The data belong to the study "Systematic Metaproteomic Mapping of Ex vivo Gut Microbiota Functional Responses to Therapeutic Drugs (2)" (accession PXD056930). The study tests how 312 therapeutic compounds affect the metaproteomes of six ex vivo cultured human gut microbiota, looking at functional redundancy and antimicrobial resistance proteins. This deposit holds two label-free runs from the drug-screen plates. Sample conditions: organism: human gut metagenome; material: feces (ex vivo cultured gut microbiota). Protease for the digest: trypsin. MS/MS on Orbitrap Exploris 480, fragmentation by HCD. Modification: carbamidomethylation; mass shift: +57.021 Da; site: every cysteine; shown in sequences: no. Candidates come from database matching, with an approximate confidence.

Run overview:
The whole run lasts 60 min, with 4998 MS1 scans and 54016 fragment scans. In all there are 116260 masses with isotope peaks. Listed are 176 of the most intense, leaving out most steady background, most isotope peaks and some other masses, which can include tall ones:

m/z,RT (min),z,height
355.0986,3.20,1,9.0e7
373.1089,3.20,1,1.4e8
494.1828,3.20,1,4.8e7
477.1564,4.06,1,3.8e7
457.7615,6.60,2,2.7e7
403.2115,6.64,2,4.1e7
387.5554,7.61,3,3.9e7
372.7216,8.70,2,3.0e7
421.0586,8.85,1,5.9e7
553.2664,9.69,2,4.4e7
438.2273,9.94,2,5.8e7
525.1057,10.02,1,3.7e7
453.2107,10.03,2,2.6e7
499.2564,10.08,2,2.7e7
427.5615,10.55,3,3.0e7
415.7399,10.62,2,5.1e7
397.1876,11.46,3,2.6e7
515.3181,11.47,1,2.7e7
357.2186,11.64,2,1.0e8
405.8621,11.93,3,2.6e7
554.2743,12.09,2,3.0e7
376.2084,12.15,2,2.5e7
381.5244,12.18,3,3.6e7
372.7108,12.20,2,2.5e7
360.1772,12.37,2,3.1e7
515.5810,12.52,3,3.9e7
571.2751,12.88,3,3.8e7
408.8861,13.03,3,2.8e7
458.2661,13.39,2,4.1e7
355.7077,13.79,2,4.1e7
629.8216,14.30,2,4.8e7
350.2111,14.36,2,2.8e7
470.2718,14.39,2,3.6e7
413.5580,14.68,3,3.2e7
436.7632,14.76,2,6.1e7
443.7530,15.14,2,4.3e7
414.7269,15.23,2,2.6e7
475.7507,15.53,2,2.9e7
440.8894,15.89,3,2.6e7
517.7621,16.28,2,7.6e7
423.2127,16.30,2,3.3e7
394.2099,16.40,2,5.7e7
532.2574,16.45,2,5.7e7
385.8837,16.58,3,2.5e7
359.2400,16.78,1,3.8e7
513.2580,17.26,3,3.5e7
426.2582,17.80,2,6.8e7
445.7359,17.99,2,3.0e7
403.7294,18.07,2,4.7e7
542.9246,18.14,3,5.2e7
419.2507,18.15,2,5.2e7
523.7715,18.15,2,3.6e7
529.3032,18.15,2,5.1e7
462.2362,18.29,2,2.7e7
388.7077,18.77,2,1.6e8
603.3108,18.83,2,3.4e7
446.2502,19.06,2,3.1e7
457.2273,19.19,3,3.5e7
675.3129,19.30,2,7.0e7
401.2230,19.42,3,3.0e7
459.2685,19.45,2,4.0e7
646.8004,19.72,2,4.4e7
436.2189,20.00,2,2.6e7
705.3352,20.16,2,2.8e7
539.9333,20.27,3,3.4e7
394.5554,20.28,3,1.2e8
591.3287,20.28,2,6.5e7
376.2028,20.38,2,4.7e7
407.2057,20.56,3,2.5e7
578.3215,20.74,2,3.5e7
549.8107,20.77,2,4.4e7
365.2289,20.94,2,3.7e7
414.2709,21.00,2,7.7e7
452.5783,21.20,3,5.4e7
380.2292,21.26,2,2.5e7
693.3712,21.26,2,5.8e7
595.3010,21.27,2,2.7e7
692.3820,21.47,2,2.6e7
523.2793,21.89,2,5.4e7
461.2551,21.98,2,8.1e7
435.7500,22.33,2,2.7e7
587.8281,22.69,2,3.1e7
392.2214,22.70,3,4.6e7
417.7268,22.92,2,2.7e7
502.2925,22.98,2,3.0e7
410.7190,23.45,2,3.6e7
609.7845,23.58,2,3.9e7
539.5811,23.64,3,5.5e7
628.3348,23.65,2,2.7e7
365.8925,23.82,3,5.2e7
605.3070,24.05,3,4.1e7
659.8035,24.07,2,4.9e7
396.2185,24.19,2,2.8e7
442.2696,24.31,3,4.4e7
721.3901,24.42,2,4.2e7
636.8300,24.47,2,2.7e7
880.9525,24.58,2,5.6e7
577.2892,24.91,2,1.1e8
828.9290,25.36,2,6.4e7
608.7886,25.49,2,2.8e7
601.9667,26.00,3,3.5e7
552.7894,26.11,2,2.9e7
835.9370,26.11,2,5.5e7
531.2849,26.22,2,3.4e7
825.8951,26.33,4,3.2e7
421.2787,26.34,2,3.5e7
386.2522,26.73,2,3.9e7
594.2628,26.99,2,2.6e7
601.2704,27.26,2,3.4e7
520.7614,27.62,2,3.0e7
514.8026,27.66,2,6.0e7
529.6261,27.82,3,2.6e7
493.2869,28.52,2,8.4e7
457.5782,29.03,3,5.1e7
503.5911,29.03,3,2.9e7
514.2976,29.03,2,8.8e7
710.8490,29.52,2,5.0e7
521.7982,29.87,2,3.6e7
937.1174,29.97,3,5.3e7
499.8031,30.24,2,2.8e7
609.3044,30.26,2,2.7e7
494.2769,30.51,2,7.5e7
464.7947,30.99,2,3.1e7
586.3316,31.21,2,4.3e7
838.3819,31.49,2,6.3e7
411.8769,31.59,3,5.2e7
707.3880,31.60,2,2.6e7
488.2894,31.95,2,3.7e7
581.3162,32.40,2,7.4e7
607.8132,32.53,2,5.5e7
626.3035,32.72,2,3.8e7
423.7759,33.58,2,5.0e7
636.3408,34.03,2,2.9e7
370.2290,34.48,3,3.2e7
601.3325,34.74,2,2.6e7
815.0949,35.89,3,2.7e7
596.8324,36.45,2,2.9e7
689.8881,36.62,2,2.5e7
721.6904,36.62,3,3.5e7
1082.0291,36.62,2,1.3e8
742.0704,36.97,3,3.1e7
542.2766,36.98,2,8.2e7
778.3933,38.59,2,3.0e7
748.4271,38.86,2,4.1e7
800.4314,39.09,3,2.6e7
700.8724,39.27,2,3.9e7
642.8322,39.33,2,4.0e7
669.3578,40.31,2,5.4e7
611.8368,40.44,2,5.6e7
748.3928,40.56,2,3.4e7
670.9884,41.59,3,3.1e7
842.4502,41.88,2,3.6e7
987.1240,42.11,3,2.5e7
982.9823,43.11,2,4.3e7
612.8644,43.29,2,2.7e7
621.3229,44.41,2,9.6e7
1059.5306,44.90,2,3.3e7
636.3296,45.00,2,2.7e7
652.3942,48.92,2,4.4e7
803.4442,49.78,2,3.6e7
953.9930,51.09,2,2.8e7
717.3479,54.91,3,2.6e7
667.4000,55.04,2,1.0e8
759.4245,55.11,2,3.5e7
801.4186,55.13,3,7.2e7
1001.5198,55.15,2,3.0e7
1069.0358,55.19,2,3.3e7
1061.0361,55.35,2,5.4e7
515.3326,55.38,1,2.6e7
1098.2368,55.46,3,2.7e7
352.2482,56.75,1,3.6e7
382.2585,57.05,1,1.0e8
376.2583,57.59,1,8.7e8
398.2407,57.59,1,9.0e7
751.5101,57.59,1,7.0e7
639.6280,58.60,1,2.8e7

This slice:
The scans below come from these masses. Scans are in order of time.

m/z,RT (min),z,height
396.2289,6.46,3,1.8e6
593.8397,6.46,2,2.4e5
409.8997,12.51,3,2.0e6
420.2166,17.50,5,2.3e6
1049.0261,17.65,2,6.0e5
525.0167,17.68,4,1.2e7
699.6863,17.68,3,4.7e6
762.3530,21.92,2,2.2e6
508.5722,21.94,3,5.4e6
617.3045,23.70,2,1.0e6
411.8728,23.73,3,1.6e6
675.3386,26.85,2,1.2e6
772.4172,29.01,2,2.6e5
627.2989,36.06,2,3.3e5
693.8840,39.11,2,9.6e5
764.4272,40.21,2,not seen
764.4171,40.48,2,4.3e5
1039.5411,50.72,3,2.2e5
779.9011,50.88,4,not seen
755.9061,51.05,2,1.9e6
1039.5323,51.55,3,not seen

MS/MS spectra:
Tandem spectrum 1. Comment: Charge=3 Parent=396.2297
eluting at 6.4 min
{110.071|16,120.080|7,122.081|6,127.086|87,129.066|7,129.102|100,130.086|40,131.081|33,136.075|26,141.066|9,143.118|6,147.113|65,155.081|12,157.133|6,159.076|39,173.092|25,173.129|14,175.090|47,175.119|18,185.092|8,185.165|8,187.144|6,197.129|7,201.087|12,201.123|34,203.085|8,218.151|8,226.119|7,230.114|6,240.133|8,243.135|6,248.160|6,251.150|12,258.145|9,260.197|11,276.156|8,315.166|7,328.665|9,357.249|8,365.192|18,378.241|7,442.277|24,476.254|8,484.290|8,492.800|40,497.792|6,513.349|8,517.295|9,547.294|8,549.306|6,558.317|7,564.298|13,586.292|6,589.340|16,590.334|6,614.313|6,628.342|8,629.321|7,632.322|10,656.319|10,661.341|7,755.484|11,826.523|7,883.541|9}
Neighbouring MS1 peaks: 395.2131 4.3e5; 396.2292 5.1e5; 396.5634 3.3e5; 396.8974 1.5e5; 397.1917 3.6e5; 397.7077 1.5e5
Ranked matches:
- AMTGANKRPLK, 99%
Labelled peaks: 129.102 y1-18; 147.113 y1; 175.090 a2; 130.086 y1-17; 492.800 y9^2; 442.277 y8^2; 755.484 y6; 260.197 y2; 656.319 b7-18; 328.665 b7-18^2; 883.541 y8; 484.290 y9-17^2; 513.349 y4; 357.249 y3; 203.085 b2; 378.241 y6^2; 826.523 y7; 558.317 y10^2; 549.306 y10-18^2; 230.114 internal TGA

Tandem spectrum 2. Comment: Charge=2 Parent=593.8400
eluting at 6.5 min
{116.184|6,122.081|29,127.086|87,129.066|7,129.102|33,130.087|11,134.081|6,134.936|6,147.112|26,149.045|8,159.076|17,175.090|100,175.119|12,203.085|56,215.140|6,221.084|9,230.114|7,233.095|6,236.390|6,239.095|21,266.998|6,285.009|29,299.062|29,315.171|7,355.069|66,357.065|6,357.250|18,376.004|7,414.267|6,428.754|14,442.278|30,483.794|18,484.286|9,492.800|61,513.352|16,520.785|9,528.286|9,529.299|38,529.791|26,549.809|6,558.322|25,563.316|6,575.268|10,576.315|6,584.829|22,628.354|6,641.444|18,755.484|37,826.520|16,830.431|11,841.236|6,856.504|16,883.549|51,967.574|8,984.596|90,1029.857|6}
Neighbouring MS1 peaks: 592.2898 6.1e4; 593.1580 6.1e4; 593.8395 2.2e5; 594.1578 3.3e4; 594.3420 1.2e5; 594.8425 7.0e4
Same neutral mass as scan 1, at another charge and at about the same time. Recurring here: that scan's y3, y4, y6, y7, y8, y8^2, y9^2 and y10^2.
Ranked matches:
- AMTGANKRPLK, 99%
Labelled peaks: 175.090 a2; 984.596 y9; 492.800 y9^2; 203.085 b2; 883.549 y8; 755.484 y6; 129.102 y1-18; 442.278 y8^2; 147.112 y1; 558.322 y10^2; 584.829 prec-18^2; 357.250 y3; 483.794 y9-18^2; 641.444 y5; 159.076 internal TG; 513.352 y4; 826.520 y7; 830.431 b8; 130.087 y1-17; 484.286 y9-17^2; 520.785 b10^2; 967.574 y9-17; 230.114 internal TGA; 129.066 internal GA; 549.809 y10-17^2; 233.095 internal MT

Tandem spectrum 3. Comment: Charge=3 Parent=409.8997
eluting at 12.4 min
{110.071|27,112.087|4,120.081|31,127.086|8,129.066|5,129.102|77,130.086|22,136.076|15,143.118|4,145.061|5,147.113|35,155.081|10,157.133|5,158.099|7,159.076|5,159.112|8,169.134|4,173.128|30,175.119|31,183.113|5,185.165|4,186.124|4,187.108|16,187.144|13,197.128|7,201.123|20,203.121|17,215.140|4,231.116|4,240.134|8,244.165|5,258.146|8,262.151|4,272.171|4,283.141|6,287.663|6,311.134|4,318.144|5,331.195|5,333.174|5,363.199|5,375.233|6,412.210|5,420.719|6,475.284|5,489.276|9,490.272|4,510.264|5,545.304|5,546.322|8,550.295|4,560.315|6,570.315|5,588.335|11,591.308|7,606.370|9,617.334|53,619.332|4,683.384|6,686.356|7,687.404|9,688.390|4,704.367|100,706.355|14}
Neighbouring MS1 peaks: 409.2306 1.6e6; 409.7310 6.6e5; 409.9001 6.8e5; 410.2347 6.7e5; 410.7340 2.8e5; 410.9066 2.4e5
Ranked matches:
- KGPYVHASLQK, 99%
Labelled peaks: 129.102 y1-18; 147.113 y1; 110.071 Imm-H; 130.086 y1-17; 136.076 Imm-Y; 258.146 y2-17; 546.322 y5; 683.384 y6; 420.719 b8^2; 412.210 b8-17^2; 545.304 b5; 475.284 y4; 333.174 b6-17^2; 550.295 y10^2; 186.124 b2

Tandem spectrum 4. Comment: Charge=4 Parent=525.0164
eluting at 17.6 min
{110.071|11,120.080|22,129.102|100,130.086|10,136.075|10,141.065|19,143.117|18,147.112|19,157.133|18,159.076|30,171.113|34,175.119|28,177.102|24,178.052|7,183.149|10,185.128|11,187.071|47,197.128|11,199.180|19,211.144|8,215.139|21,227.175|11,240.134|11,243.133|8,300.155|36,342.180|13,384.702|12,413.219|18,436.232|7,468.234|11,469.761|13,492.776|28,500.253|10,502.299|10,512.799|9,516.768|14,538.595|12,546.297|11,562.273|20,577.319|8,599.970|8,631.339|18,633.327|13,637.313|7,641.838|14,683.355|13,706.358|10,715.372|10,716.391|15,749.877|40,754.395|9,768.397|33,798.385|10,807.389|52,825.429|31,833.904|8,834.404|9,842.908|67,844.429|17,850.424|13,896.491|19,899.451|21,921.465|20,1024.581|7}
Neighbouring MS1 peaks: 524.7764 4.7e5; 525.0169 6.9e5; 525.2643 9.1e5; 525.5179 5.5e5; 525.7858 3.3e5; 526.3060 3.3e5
Ranked matches:
- LGELADSEEEKKHEEVVR, 99%
Labelled peaks: 842.908 y14^2; 807.389 y13^2; 187.071 internal GE; 749.877 y12^2; 300.155 b3; 171.113 b2; 768.397 y6; 159.076 internal GE-28; 175.119 y1; 215.139 internal EL-28; 899.451 y15^2; 562.273 y14^3; 896.491 y7; 143.117 a2; 631.339 y5; 157.133 internal LA-28; 641.838 y10^2; 633.327 y10-17^2; 384.702 y6^2; 538.595 y13^3; 185.128 internal LA; 110.071 Imm-H; 500.253 y12^3; 706.358 y11^2; 798.385 b14^2; 502.299 y4; 512.799 y8^2; 834.404 y14-18^2 13C; 243.133 internal EL; 577.319 y9^2; 599.970 y15^3; 833.904 y14-18^2; 1024.581 y8

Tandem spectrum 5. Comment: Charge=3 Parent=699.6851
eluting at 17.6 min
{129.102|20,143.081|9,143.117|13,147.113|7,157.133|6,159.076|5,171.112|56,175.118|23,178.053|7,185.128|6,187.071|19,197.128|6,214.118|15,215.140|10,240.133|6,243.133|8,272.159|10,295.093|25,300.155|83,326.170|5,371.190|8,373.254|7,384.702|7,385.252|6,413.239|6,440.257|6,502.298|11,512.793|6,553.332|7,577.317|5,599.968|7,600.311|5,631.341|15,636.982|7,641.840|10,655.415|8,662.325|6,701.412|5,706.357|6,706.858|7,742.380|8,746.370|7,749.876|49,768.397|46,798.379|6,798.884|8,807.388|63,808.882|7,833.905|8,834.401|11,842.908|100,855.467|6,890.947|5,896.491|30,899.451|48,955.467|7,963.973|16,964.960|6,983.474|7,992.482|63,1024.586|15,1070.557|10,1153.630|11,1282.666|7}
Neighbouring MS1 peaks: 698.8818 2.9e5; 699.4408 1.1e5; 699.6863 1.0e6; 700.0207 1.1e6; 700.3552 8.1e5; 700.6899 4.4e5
The same neutral mass as scan 4, at another charge and at about the same time. Shared peaks include that scan's y9^2, y10^2, y11^2, y12^2, y13^2, y14^2, y15^2 and y15^3.
Ranked matches:
- LGELADSEEEKKHEEVVR, 99%
Labelled peaks: 842.908 y14^2; 300.155 b3; 992.482 y17^2; 807.388 y13^2; 171.112 b2; 749.876 y12^2; 899.451 y15^2; 768.397 y6; 896.491 y7; 175.118 y1; 187.071 internal GE; 963.973 y16^2; 631.341 y5; 1024.586 y8; 143.117 a2; 502.298 y4; 834.401 y14-17^2; 1153.630 y9; 272.159 a3; 215.140 internal EL-28; 641.840 y10^2; 833.905 y14-18^2; 798.884 y13-17^2; 371.190 internal GELA; 243.133 internal EL; 384.702 y6^2; 599.968 y15^3; 1282.666 y10; 373.254 y3; 983.474 y17-18^2; 706.858 y11^2 13C; 413.239 b4; 157.133 internal LA-28; 706.357 y11^2; 185.128 internal LA; 798.379 b14^2; 512.793 y8^2; 577.317 y9^2; 159.076 internal GE-28

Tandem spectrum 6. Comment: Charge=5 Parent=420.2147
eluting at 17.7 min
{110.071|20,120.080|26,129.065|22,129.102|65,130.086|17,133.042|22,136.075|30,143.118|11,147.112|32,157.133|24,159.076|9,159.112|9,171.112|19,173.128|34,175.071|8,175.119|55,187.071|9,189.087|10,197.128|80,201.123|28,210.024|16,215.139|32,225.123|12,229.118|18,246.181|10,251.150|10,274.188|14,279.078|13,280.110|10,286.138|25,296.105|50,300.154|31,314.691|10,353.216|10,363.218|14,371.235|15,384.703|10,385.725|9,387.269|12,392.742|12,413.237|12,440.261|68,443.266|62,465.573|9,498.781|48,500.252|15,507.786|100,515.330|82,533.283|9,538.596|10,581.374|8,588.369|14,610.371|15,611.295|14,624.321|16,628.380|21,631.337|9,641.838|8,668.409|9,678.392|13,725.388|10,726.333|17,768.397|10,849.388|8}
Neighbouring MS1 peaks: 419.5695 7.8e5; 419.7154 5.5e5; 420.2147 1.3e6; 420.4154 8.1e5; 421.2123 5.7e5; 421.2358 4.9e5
The same neutral mass as scan 4, in a different charge state and at about the same time. Recurring here: scan 4's b3, y1, y5, y6, y6^2, y10^2, y12^3 and y13^3.
Ranked matches:
- LGELADSEEEKKHEEVVR, 99%
Labelled peaks: 175.119 y1; 300.154 b3; 110.071 Imm-H; 171.112 b2; 500.252 y12^3; 274.188 y2; 413.237 b4; 143.118 a2; 384.703 y6^2; 768.397 y6; 538.596 y13^3; 631.337 y5; 641.838 y10^2

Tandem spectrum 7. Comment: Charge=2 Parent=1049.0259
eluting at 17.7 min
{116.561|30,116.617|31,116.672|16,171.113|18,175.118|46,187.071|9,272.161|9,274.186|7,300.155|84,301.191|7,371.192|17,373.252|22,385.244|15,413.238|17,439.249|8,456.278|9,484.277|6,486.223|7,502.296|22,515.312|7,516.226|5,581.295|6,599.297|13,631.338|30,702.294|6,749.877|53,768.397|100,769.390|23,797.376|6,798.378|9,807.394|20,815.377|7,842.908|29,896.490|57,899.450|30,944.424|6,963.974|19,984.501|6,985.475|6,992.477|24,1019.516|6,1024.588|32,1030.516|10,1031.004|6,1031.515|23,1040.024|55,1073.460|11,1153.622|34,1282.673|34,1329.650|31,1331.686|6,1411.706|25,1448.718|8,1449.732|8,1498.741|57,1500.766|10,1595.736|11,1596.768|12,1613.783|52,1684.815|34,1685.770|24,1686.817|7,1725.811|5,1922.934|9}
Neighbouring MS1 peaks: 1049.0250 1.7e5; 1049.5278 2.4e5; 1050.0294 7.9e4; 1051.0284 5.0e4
Same neutral mass as scan 6, in a different charge state and at about the same time. Shared peaks include scan 6's b2, b3, b4, y1, y2, y5 and y6.
Ranked matches:
- LGELADSEEEKKHEEVVR, 99%
Labelled peaks: 768.397 y6; 300.155 b3; 896.490 y7; 1498.741 y12; 1040.024 prec-18^2; 749.877 y12^2; 1613.783 y13; 175.118 y1; 1282.673 y10; 1684.815 y14; 1153.622 y9; 1024.588 y8; 1329.650 b12; 899.450 y15^2; 631.338 y5; 842.908 y14^2; 1411.706 y11; 992.477 y17^2; 373.252 y3; 502.296 y4; 807.394 y13^2; 963.974 y16^2; 171.113 b2; 371.192 internal GELA; 413.238 b4; 385.244 a4; 599.297 b6; 1596.768 y13-17; 1595.736 b14; 1073.460 b10; 1922.934 b17; 272.161 a3; 187.071 internal GE; 798.378 b14^2; 456.278 a5; 1449.732 b13-18 13C; 1448.718 b13-18; 815.377 b8; 274.186 y2; 484.277 b5; 581.295 b6-18; 944.424 b9; 797.376 b8-18; 516.226 internal EEEK

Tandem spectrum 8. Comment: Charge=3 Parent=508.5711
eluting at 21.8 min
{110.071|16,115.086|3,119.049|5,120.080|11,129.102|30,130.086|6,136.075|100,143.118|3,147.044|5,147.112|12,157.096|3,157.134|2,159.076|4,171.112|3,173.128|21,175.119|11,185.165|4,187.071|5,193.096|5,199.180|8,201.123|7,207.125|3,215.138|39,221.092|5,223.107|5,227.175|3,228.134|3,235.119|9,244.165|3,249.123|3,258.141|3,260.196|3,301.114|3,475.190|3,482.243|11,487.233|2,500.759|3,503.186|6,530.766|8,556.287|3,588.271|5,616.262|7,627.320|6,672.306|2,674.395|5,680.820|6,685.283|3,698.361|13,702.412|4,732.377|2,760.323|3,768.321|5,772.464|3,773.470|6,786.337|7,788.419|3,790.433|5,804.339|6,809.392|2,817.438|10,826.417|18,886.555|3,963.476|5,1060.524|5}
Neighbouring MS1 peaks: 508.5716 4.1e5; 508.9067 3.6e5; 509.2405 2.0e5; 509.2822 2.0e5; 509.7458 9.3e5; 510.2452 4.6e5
Ranked matches:
- YGENPHQAAAFYR, 99%
Labelled peaks: 136.075 Imm-Y; 826.417 y7; 110.071 Imm-H; 698.361 y6; 482.243 y8^2; 120.080 Imm-F; 175.119 y1; 235.119 internal PH; 530.766 y9^2; 680.820 y12^2; 627.320 y5; 963.476 y8; 221.092 b2; 193.096 a2; 187.071 internal GE; 1060.524 y9; 159.076 internal GE-28; 556.287 y4; 207.125 internal PH-28; 301.114 internal GEN; 809.392 y7-17; 672.306 y12-17^2

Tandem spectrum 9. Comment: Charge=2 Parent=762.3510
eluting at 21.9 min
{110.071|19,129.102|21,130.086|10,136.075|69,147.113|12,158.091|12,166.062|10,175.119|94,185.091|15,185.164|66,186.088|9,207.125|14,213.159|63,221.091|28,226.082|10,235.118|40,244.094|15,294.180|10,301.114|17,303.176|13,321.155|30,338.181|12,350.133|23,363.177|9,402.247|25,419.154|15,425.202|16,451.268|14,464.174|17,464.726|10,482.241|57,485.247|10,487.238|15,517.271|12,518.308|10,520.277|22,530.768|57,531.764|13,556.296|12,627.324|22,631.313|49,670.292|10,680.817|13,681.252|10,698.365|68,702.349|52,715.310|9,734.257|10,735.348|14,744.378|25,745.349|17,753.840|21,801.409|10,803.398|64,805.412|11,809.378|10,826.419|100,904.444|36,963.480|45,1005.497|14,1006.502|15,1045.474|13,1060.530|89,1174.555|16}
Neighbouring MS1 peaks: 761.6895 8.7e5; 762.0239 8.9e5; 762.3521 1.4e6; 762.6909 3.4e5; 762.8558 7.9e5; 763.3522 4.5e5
The same neutral mass as scan 8, at another charge and at about the same time. Recurring here: that scan's y5, y6, y7, y8, y8^2, y9, y9^2 and y12^2.
Ranked matches:
- YGENPHQAAAFYR, 99%
Labelled peaks: 826.419 y7; 175.119 y1; 1060.530 y9; 136.075 Imm-Y; 698.365 y6; 530.768 y9^2; 482.241 y8^2; 963.480 y8; 235.118 internal PH; 321.155 y2-17; 221.091 b2; 350.133 b3; 627.324 y5; 753.840 prec-17^2; 110.071 Imm-H; 464.174 b4; 301.114 internal GEN; 1174.555 y10; 244.094 internal EN; 207.125 internal PH-28; 680.817 y12^2; 556.296 y4; 158.091 y1-17; 338.181 y2; 485.247 y3; 681.252 b6-17; 226.082 internal EN-18; 809.378 y7-17; 363.177 internal PHQ

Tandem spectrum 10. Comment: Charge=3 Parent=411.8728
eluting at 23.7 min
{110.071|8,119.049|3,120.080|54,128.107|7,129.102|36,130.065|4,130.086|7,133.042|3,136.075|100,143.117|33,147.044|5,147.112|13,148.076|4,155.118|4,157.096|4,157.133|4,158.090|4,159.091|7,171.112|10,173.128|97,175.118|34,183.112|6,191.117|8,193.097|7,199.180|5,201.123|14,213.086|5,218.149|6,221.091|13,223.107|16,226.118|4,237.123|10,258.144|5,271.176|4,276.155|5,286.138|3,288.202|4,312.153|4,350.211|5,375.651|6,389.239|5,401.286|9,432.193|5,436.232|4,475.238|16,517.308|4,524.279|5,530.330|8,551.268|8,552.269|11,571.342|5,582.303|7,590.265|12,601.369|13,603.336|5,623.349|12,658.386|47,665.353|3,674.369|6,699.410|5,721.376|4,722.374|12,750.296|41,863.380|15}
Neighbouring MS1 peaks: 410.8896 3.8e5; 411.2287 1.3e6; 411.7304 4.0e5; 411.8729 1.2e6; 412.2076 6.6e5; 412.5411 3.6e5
Ranked matches:
- TVGLICDYHR, 99%
Labelled peaks: 136.075 Imm-Y; 173.128 a2; 750.296 y5; 129.102 internal VG-28; 175.118 y1; 143.117 internal GL-28; 475.238 y3; 863.380 y6; 201.123 b2; 590.265 y4; 171.112 internal GL; 110.071 Imm-H; 183.112 b2-18; 375.651 y5^2; 258.144 b3; 432.193 y6^2; 157.096 internal VG; 158.090 y1-17; 133.042 Imm-C(cam)

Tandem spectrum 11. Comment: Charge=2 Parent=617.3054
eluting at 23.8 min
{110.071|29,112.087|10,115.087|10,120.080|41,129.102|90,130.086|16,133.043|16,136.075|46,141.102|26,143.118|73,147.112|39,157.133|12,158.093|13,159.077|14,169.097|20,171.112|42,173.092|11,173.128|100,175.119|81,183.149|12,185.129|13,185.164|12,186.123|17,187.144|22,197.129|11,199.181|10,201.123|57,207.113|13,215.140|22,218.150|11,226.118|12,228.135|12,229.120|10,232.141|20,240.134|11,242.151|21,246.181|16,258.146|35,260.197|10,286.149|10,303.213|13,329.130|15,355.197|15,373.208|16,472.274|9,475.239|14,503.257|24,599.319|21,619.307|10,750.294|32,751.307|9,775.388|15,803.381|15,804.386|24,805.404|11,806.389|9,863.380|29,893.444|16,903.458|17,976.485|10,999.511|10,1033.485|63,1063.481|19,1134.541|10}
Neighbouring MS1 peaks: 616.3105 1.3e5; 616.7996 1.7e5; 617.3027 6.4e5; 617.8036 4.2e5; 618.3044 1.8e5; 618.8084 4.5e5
Same neutral mass as scan 10, in a different charge state and at about the same time. The peaks in common include that scan's b2, b3, y1, y3, y5 and y6.
Ranked matches:
- TVGLICDYHR, 98%
Labelled peaks: 173.128 a2; 175.119 y1; 1033.485 y8; 201.123 b2; 136.075 Imm-Y; 258.146 b3; 750.294 y5; 110.071 Imm-H; 863.380 y6; 133.043 Imm-C(cam); 475.239 y3; 158.093 y1-17; 240.134 b3-18; 112.087 Imm-R-17

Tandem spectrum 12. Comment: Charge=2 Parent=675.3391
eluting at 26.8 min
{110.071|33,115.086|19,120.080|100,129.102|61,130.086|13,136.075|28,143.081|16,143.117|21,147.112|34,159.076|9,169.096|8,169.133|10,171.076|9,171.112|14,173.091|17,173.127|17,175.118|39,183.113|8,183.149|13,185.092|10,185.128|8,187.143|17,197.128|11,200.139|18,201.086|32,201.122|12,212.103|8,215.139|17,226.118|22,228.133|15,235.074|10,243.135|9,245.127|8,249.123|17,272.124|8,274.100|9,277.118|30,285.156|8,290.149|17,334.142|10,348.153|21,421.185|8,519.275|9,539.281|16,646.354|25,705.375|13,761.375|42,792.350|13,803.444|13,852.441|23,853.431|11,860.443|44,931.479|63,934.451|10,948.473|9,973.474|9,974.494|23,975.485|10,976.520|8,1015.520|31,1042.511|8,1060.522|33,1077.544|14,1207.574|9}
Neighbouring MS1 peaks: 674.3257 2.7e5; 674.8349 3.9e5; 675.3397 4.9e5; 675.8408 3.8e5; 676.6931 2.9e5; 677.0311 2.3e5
Ranked matches:
- AAFEAVDQETIR, 99%
Labelled peaks: 120.080 Imm-F; 931.479 y8; 860.443 y7; 761.375 y6; 175.118 y1; 1060.522 y9; 646.354 y5; 348.153 internal AFE; 115.086 a2; 290.149 b3; 143.081 b2; 1042.511 y9-18

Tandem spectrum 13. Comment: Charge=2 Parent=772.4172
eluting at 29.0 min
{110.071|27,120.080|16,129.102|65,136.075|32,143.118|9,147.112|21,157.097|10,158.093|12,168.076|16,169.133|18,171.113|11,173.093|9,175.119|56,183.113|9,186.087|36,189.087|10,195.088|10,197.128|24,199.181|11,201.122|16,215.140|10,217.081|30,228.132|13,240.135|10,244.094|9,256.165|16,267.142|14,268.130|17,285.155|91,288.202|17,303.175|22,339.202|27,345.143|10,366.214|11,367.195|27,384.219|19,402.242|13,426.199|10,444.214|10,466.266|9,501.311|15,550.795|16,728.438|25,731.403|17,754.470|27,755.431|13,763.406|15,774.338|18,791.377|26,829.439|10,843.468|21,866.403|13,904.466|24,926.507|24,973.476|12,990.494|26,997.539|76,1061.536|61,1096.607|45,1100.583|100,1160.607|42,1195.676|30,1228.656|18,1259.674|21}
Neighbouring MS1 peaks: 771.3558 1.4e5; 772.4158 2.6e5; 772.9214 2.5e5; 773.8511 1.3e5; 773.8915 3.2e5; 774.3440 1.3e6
Ranked matches:
- QGVVVAM[Oxidation]DNIVVGAR, 99%
Labelled peaks: 285.155 b3; 997.539 y10-64; 1061.536 y10; 175.119 y1; 1096.607 y11-64; 1160.607 y11; 186.087 b2; 1195.676 y12-64; 367.195 b4-17; 990.494 y9; 728.438 y7; 926.507 y9-64; 303.175 y3; 1259.674 y12; 843.468 y8; 384.219 b4; 268.130 b3-17; 256.165 internal GVV; 168.076 b2-18; 501.311 y5; 763.406 prec-18^2; 267.142 b3-18; 228.132 internal VGA; 402.242 y4; 973.476 y9-17; 158.093 a2; 366.214 b4-18; 466.266 b5-17

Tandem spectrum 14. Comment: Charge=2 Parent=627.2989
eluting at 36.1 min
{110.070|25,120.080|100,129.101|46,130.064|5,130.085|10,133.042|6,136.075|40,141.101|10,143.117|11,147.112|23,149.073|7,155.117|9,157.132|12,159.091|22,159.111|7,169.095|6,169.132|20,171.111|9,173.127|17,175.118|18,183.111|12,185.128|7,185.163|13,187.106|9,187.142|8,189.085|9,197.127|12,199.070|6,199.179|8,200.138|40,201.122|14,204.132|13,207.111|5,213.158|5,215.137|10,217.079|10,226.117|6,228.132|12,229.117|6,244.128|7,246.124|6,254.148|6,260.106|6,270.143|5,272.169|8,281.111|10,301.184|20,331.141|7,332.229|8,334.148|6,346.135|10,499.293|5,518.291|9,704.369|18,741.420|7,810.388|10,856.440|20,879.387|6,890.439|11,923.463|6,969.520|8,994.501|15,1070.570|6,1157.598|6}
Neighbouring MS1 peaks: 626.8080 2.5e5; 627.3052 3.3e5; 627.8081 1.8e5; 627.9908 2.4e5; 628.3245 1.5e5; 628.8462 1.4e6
Ranked matches:
- DTFWWADKGK, 99%
Labelled peaks: 120.080 Imm-F; 129.101 y1-18; 147.112 y1; 159.091 Imm-W; 704.369 y6; 204.132 y2; 890.439 y7; 130.085 y1-17; 346.135 b3-18; 217.079 b2; 518.291 y5; 187.106 y2-17; 189.085 a2; 332.229 y3; 199.070 b2-18

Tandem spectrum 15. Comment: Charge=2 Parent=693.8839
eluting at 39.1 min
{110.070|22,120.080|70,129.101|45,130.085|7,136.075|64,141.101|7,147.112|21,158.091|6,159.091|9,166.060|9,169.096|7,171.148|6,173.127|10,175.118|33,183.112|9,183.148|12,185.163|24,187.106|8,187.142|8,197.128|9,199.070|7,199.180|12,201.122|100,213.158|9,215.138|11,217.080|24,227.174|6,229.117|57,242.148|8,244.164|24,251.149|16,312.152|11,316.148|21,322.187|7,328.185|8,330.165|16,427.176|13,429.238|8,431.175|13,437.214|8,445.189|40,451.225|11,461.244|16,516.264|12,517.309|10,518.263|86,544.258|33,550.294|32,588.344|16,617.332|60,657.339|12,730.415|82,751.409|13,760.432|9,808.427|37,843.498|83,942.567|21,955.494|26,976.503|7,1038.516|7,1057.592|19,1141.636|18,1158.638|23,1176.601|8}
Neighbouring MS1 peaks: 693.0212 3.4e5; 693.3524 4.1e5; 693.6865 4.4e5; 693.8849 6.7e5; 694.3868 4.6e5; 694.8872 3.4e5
Ranked matches:
- DITDVILVGGQTR, 99%
Labelled peaks: 201.122 a2; 518.263 y5; 843.498 y8; 730.415 y7; 617.332 y6; 229.117 b2; 445.189 b4; 544.258 b5; 175.118 y1; 217.080 internal TD; 185.163 internal VI-28; 1158.638 y11; 316.148 internal TDV; 942.567 y9; 1057.592 y10; 461.244 y4; 330.165 b3; 427.176 b4-18; 657.339 b6; 516.264 a5; 199.180 internal IL-28; 215.138 internal IT; 312.152 b3-18; 213.158 internal VI; 197.128 internal IT-18; 187.142 internal IT-28; 328.185 internal DVI; 199.070 internal TD-18; 227.174 internal IL; 158.091 y1-17

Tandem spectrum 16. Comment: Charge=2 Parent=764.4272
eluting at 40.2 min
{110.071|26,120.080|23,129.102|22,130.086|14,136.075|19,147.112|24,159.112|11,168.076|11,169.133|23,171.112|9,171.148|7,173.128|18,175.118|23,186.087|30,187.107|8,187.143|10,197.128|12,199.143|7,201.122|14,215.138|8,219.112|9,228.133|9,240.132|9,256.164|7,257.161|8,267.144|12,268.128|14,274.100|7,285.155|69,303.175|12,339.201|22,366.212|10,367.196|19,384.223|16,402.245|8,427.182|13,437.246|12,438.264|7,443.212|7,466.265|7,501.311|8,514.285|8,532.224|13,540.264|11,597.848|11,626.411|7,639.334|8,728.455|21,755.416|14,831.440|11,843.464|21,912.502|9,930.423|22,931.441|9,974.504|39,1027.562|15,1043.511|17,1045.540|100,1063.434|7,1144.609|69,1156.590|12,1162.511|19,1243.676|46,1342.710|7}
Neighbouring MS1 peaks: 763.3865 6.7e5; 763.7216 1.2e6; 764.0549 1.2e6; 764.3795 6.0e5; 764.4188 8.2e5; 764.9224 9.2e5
Relative to scan 13, the neutral mass is about 15.98 Da lighter. Shared peaks include scan 13's b2, b3, b4, y1, y3, y4, y5 and y8. Shifted by that mass: that scan's y9 to 974.504, y10 to 1045.540, y11 to 1144.609, y12 to 1243.676.
Ranked matches:
- QGVVVAMDNIVVGAR, 90%
Labelled peaks: 1045.540 y10; 1144.609 y11; 285.155 b3; 1243.676 y12; 974.504 y9; 186.087 b2; 175.118 y1; 843.464 y8; 367.196 b4-17; 384.223 b4; 755.416 prec-18^2; 268.128 b3-17; 303.175 y3; 267.144 b3-18; 168.076 b2-18; 366.212 b4-18; 171.112 internal VA; 228.133 internal NI; 257.161 a3; 501.311 y5; 402.245 y4; 171.148 internal VV-28; 256.164 internal GVV; 466.265 b5-17; 199.143 internal VV

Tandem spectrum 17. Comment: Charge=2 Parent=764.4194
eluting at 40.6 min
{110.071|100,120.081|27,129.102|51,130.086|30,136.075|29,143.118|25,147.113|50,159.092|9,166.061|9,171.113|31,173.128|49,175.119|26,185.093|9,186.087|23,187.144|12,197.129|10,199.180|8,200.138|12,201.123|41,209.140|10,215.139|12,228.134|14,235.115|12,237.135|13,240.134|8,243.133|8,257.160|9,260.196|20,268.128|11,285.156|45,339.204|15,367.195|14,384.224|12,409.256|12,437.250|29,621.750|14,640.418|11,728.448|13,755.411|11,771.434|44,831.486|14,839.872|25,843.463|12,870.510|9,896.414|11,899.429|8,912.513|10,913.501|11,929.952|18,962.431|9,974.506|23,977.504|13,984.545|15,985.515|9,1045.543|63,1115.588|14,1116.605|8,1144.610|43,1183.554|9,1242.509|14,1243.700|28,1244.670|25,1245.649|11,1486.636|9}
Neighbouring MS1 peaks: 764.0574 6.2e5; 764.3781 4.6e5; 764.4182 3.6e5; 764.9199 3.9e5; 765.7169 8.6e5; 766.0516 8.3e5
Same precursor as scan 16 and at about the same time. Shared peaks include scan 16's b2, b3, b4, y1, y8, y9, y10 and y11.
Ranked matches:
- QGVVVAMDNIVVGAR, 99%
Labelled peaks: 1045.543 y10; 285.156 b3; 1144.610 y11; 175.119 y1; 974.506 y9; 186.087 b2; 228.134 internal VGA; 367.195 b4-17; 843.463 y8; 384.224 b4; 268.128 b3-17; 755.411 prec-18^2; 257.160 a3

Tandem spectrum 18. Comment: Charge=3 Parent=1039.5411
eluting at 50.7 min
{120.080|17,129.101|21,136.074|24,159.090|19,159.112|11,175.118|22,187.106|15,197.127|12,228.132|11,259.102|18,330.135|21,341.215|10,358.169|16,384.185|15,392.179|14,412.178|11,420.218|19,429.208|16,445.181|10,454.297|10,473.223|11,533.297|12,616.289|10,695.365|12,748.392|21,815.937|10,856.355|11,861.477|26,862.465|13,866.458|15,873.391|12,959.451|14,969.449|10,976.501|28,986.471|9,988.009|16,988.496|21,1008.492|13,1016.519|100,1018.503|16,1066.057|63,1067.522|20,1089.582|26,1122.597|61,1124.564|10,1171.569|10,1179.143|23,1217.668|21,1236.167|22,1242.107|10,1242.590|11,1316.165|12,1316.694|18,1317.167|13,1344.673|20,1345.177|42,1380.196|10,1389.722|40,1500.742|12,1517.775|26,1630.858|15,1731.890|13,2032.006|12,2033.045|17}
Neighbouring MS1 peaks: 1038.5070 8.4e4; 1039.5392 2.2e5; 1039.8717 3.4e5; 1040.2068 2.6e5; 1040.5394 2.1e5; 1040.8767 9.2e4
Ranked matches:
- VSGNAGCNLLVGGWTLQGDKLDLSQLGSTR, 90%
Labelled peaks: 1016.519 y19^2; 1066.057 y20^2; 1122.597 y21^2; 1345.177 y25^2 13C; 1389.722 y13; 976.501 y9; 1089.582 y10; 861.477 y8; 1517.775 y14; 1179.143 y22^2; 175.118 y1; 1236.167 y23^2; 748.392 y7; 1217.668 y11; 1344.673 y25^2; 1067.522 b11-18; 159.090 Imm-W; 420.218 y4; 259.102 internal SGN; 358.169 b4; 429.208 b5; 988.009 y18^2; 1630.858 y15; 187.106 b2; 866.458 y16^2; 1731.890 y16; 2032.006 y19; 533.297 y5; 695.365 y13^2; 1500.742 y14-17; 1316.165 y24^2; 873.391 b9; 228.132 internal NL; 159.112 a2; 856.355 b9-17; 412.178 b5-17; 1380.196 y26^2; 445.181 internal GCNL; 815.937 y15^2; 969.449 b10-17; 1124.564 b12-18; 341.215 internal NLL; 986.471 b10

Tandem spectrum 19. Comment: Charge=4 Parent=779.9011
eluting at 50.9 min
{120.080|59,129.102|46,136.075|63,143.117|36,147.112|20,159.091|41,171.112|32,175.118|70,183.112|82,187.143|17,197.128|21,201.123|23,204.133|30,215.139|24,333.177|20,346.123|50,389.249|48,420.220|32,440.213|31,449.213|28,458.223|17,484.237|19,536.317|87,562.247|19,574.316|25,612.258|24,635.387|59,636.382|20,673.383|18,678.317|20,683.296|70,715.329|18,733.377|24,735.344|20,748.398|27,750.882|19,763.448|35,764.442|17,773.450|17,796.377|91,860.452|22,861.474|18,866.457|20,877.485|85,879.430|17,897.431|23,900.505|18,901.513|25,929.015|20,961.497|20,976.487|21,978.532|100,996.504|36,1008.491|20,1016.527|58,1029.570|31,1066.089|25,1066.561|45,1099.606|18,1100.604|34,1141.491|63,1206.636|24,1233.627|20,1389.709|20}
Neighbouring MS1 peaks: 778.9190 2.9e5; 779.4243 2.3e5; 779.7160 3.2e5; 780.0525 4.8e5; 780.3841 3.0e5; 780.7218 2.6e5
The same neutral mass as scan 18, in a different charge state and at about the same time. The peaks in common include scan 18's y1, y4, y7, y8, y9, y13, y16^2 and y19^2.
Ranked matches:
- VSGNAGCNLLVGGWTLQGDKLDLSQLGSTR, 90%
Labelled peaks: 175.118 y1; 1016.527 y19^2; 159.091 Imm-W; 420.220 y4; 748.398 y7; 733.377 y28^4; 976.487 y9; 866.457 y16^2; 1389.709 y13; 750.882 y14-17^2; 861.474 y8

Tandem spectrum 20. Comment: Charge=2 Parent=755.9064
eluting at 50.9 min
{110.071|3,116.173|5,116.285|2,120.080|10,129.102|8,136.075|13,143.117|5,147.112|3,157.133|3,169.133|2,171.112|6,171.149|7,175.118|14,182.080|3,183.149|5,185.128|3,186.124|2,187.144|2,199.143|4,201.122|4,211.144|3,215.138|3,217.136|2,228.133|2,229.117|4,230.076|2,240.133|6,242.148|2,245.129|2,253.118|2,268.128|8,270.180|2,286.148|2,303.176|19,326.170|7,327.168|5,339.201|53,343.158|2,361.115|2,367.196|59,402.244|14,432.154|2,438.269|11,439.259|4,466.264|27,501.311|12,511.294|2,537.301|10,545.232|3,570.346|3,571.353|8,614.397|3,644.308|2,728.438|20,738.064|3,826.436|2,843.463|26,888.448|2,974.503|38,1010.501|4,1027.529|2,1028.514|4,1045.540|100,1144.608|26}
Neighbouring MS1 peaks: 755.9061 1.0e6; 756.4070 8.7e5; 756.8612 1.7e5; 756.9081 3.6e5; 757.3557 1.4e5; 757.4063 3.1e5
Relative to scan 17, this peptide measures about 17.03 Da lighter. The peaks in common include that scan's y1, y8, y9, y10 and y11. Shifted by that mass: that scan's b3 to 268.128, b4 to 367.196.
Ranked matches:
- [Gln->pyro-Glu]-QGVVVAMDNIVVGAR, 99%
Labelled peaks: 1045.540 y10; 367.196 b4; 339.201 a4; 974.503 y9; 466.264 b5; 843.463 y8; 1144.608 y11; 728.438 y7; 303.176 y3; 175.118 y1; 402.244 y4; 501.311 y5; 438.269 a5; 537.301 b6; 268.128 b3; 171.149 internal VV-28; 240.133 a3; 171.112 internal VA; 143.117 internal VA-28; 1010.501 b10; 1028.514 y10-17; 199.143 internal VV; 614.397 y6; 228.133 internal NI; 1027.529 y10-18; 286.148 y3-17; 230.076 internal DN; 343.158 internal DNI; 270.180 internal VVA; 826.436 y8-17; 361.115 internal MDN; 432.154 internal AMDN

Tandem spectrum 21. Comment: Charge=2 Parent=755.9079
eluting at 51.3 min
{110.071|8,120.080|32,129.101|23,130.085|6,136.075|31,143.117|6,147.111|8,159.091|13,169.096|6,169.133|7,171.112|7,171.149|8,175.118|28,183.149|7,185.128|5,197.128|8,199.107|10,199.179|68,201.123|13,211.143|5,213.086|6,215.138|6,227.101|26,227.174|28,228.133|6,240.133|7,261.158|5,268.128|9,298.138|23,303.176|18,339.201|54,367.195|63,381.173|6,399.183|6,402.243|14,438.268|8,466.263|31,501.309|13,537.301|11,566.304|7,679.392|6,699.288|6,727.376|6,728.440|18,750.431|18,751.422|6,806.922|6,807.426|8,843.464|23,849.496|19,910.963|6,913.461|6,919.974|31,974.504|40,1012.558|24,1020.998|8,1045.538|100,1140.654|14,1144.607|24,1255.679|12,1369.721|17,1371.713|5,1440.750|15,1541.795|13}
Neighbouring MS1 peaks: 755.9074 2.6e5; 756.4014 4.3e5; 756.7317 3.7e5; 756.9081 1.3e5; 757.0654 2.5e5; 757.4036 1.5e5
The same precursor as scan 20 and at about the same time. Recurring here: scan 20's y3, y4, y5, y7, y8, y9, y10 and y11.
Ranked matches:
- [Gln->pyro-Glu]-QGVVVAMDNIVVGAR, 99%
Labelled peaks: 1045.538 y10; 367.195 b4; 339.201 a4; 974.504 y9; 466.263 b5; 175.118 y1; 1144.607 y11; 843.464 y8; 728.440 y7; 303.176 y3; 402.243 y4; 501.309 y5; 537.301 b6; 268.128 b3; 438.268 a5; 240.133 a3; 228.133 internal VGA

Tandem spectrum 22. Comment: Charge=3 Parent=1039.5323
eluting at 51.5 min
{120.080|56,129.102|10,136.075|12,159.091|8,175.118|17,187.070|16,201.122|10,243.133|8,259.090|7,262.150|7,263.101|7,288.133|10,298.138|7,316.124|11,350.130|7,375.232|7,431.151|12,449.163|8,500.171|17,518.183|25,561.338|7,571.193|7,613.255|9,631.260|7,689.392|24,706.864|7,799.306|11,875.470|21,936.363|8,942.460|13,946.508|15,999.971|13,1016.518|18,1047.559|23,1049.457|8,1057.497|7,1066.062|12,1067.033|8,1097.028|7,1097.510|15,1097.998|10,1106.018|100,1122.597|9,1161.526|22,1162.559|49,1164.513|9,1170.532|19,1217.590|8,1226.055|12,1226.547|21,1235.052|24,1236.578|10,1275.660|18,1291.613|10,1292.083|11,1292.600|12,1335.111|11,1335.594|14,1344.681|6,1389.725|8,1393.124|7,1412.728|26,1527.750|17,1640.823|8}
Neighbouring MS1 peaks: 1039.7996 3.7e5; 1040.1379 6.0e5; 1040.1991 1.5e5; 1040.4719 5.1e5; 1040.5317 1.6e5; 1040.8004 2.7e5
The same neutral mass as scan 19, at another charge. Recurring here: that scan's y1, y13 and y19^2.
Ranked matches:
- VSGNAGCNLLVGGWTLQGDKLDLSQLGSTR, 60%
Labelled peaks: 1016.518 y19^2; 175.118 y1; 1066.062 y20^2; 1122.597 y21^2; 159.091 Imm-W; 1389.725 y13; 1344.681 y25^2

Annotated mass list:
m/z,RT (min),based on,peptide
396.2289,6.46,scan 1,AMTGANKRPLK
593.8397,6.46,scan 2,AMTGANKRPLK
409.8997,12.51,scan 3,KGPYVHASLQK
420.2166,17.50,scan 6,LGELADSEEEKKHEEVVR
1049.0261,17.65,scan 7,LGELADSEEEKKHEEVVR
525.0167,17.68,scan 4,LGELADSEEEKKHEEVVR
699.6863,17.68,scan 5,LGELADSEEEKKHEEVVR
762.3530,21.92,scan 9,YGENPHQAAAFYR
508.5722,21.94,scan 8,YGENPHQAAAFYR
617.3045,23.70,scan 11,TVGLICDYHR
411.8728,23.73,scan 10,TVGLICDYHR
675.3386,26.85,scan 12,AAFEAVDQETIR
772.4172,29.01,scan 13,QGVVVAM[Oxidation]DNIVVGAR
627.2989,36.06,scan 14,DTFWWADKGK
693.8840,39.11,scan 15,DITDVILVGGQTR
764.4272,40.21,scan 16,QGVVVAMDNIVVGAR
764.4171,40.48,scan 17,QGVVVAMDNIVVGAR
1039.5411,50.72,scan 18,VSGNAGCNLLVGGWTLQGDKLDLSQLGSTR
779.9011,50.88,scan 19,VSGNAGCNLLVGGWTLQGDKLDLSQLGSTR
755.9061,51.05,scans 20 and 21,[Gln->pyro-Glu]-QGVVVAMDNIVVGAR
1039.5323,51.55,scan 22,VSGNAGCNLLVGGWTLQGDKLDLSQLGSTR (uncertain)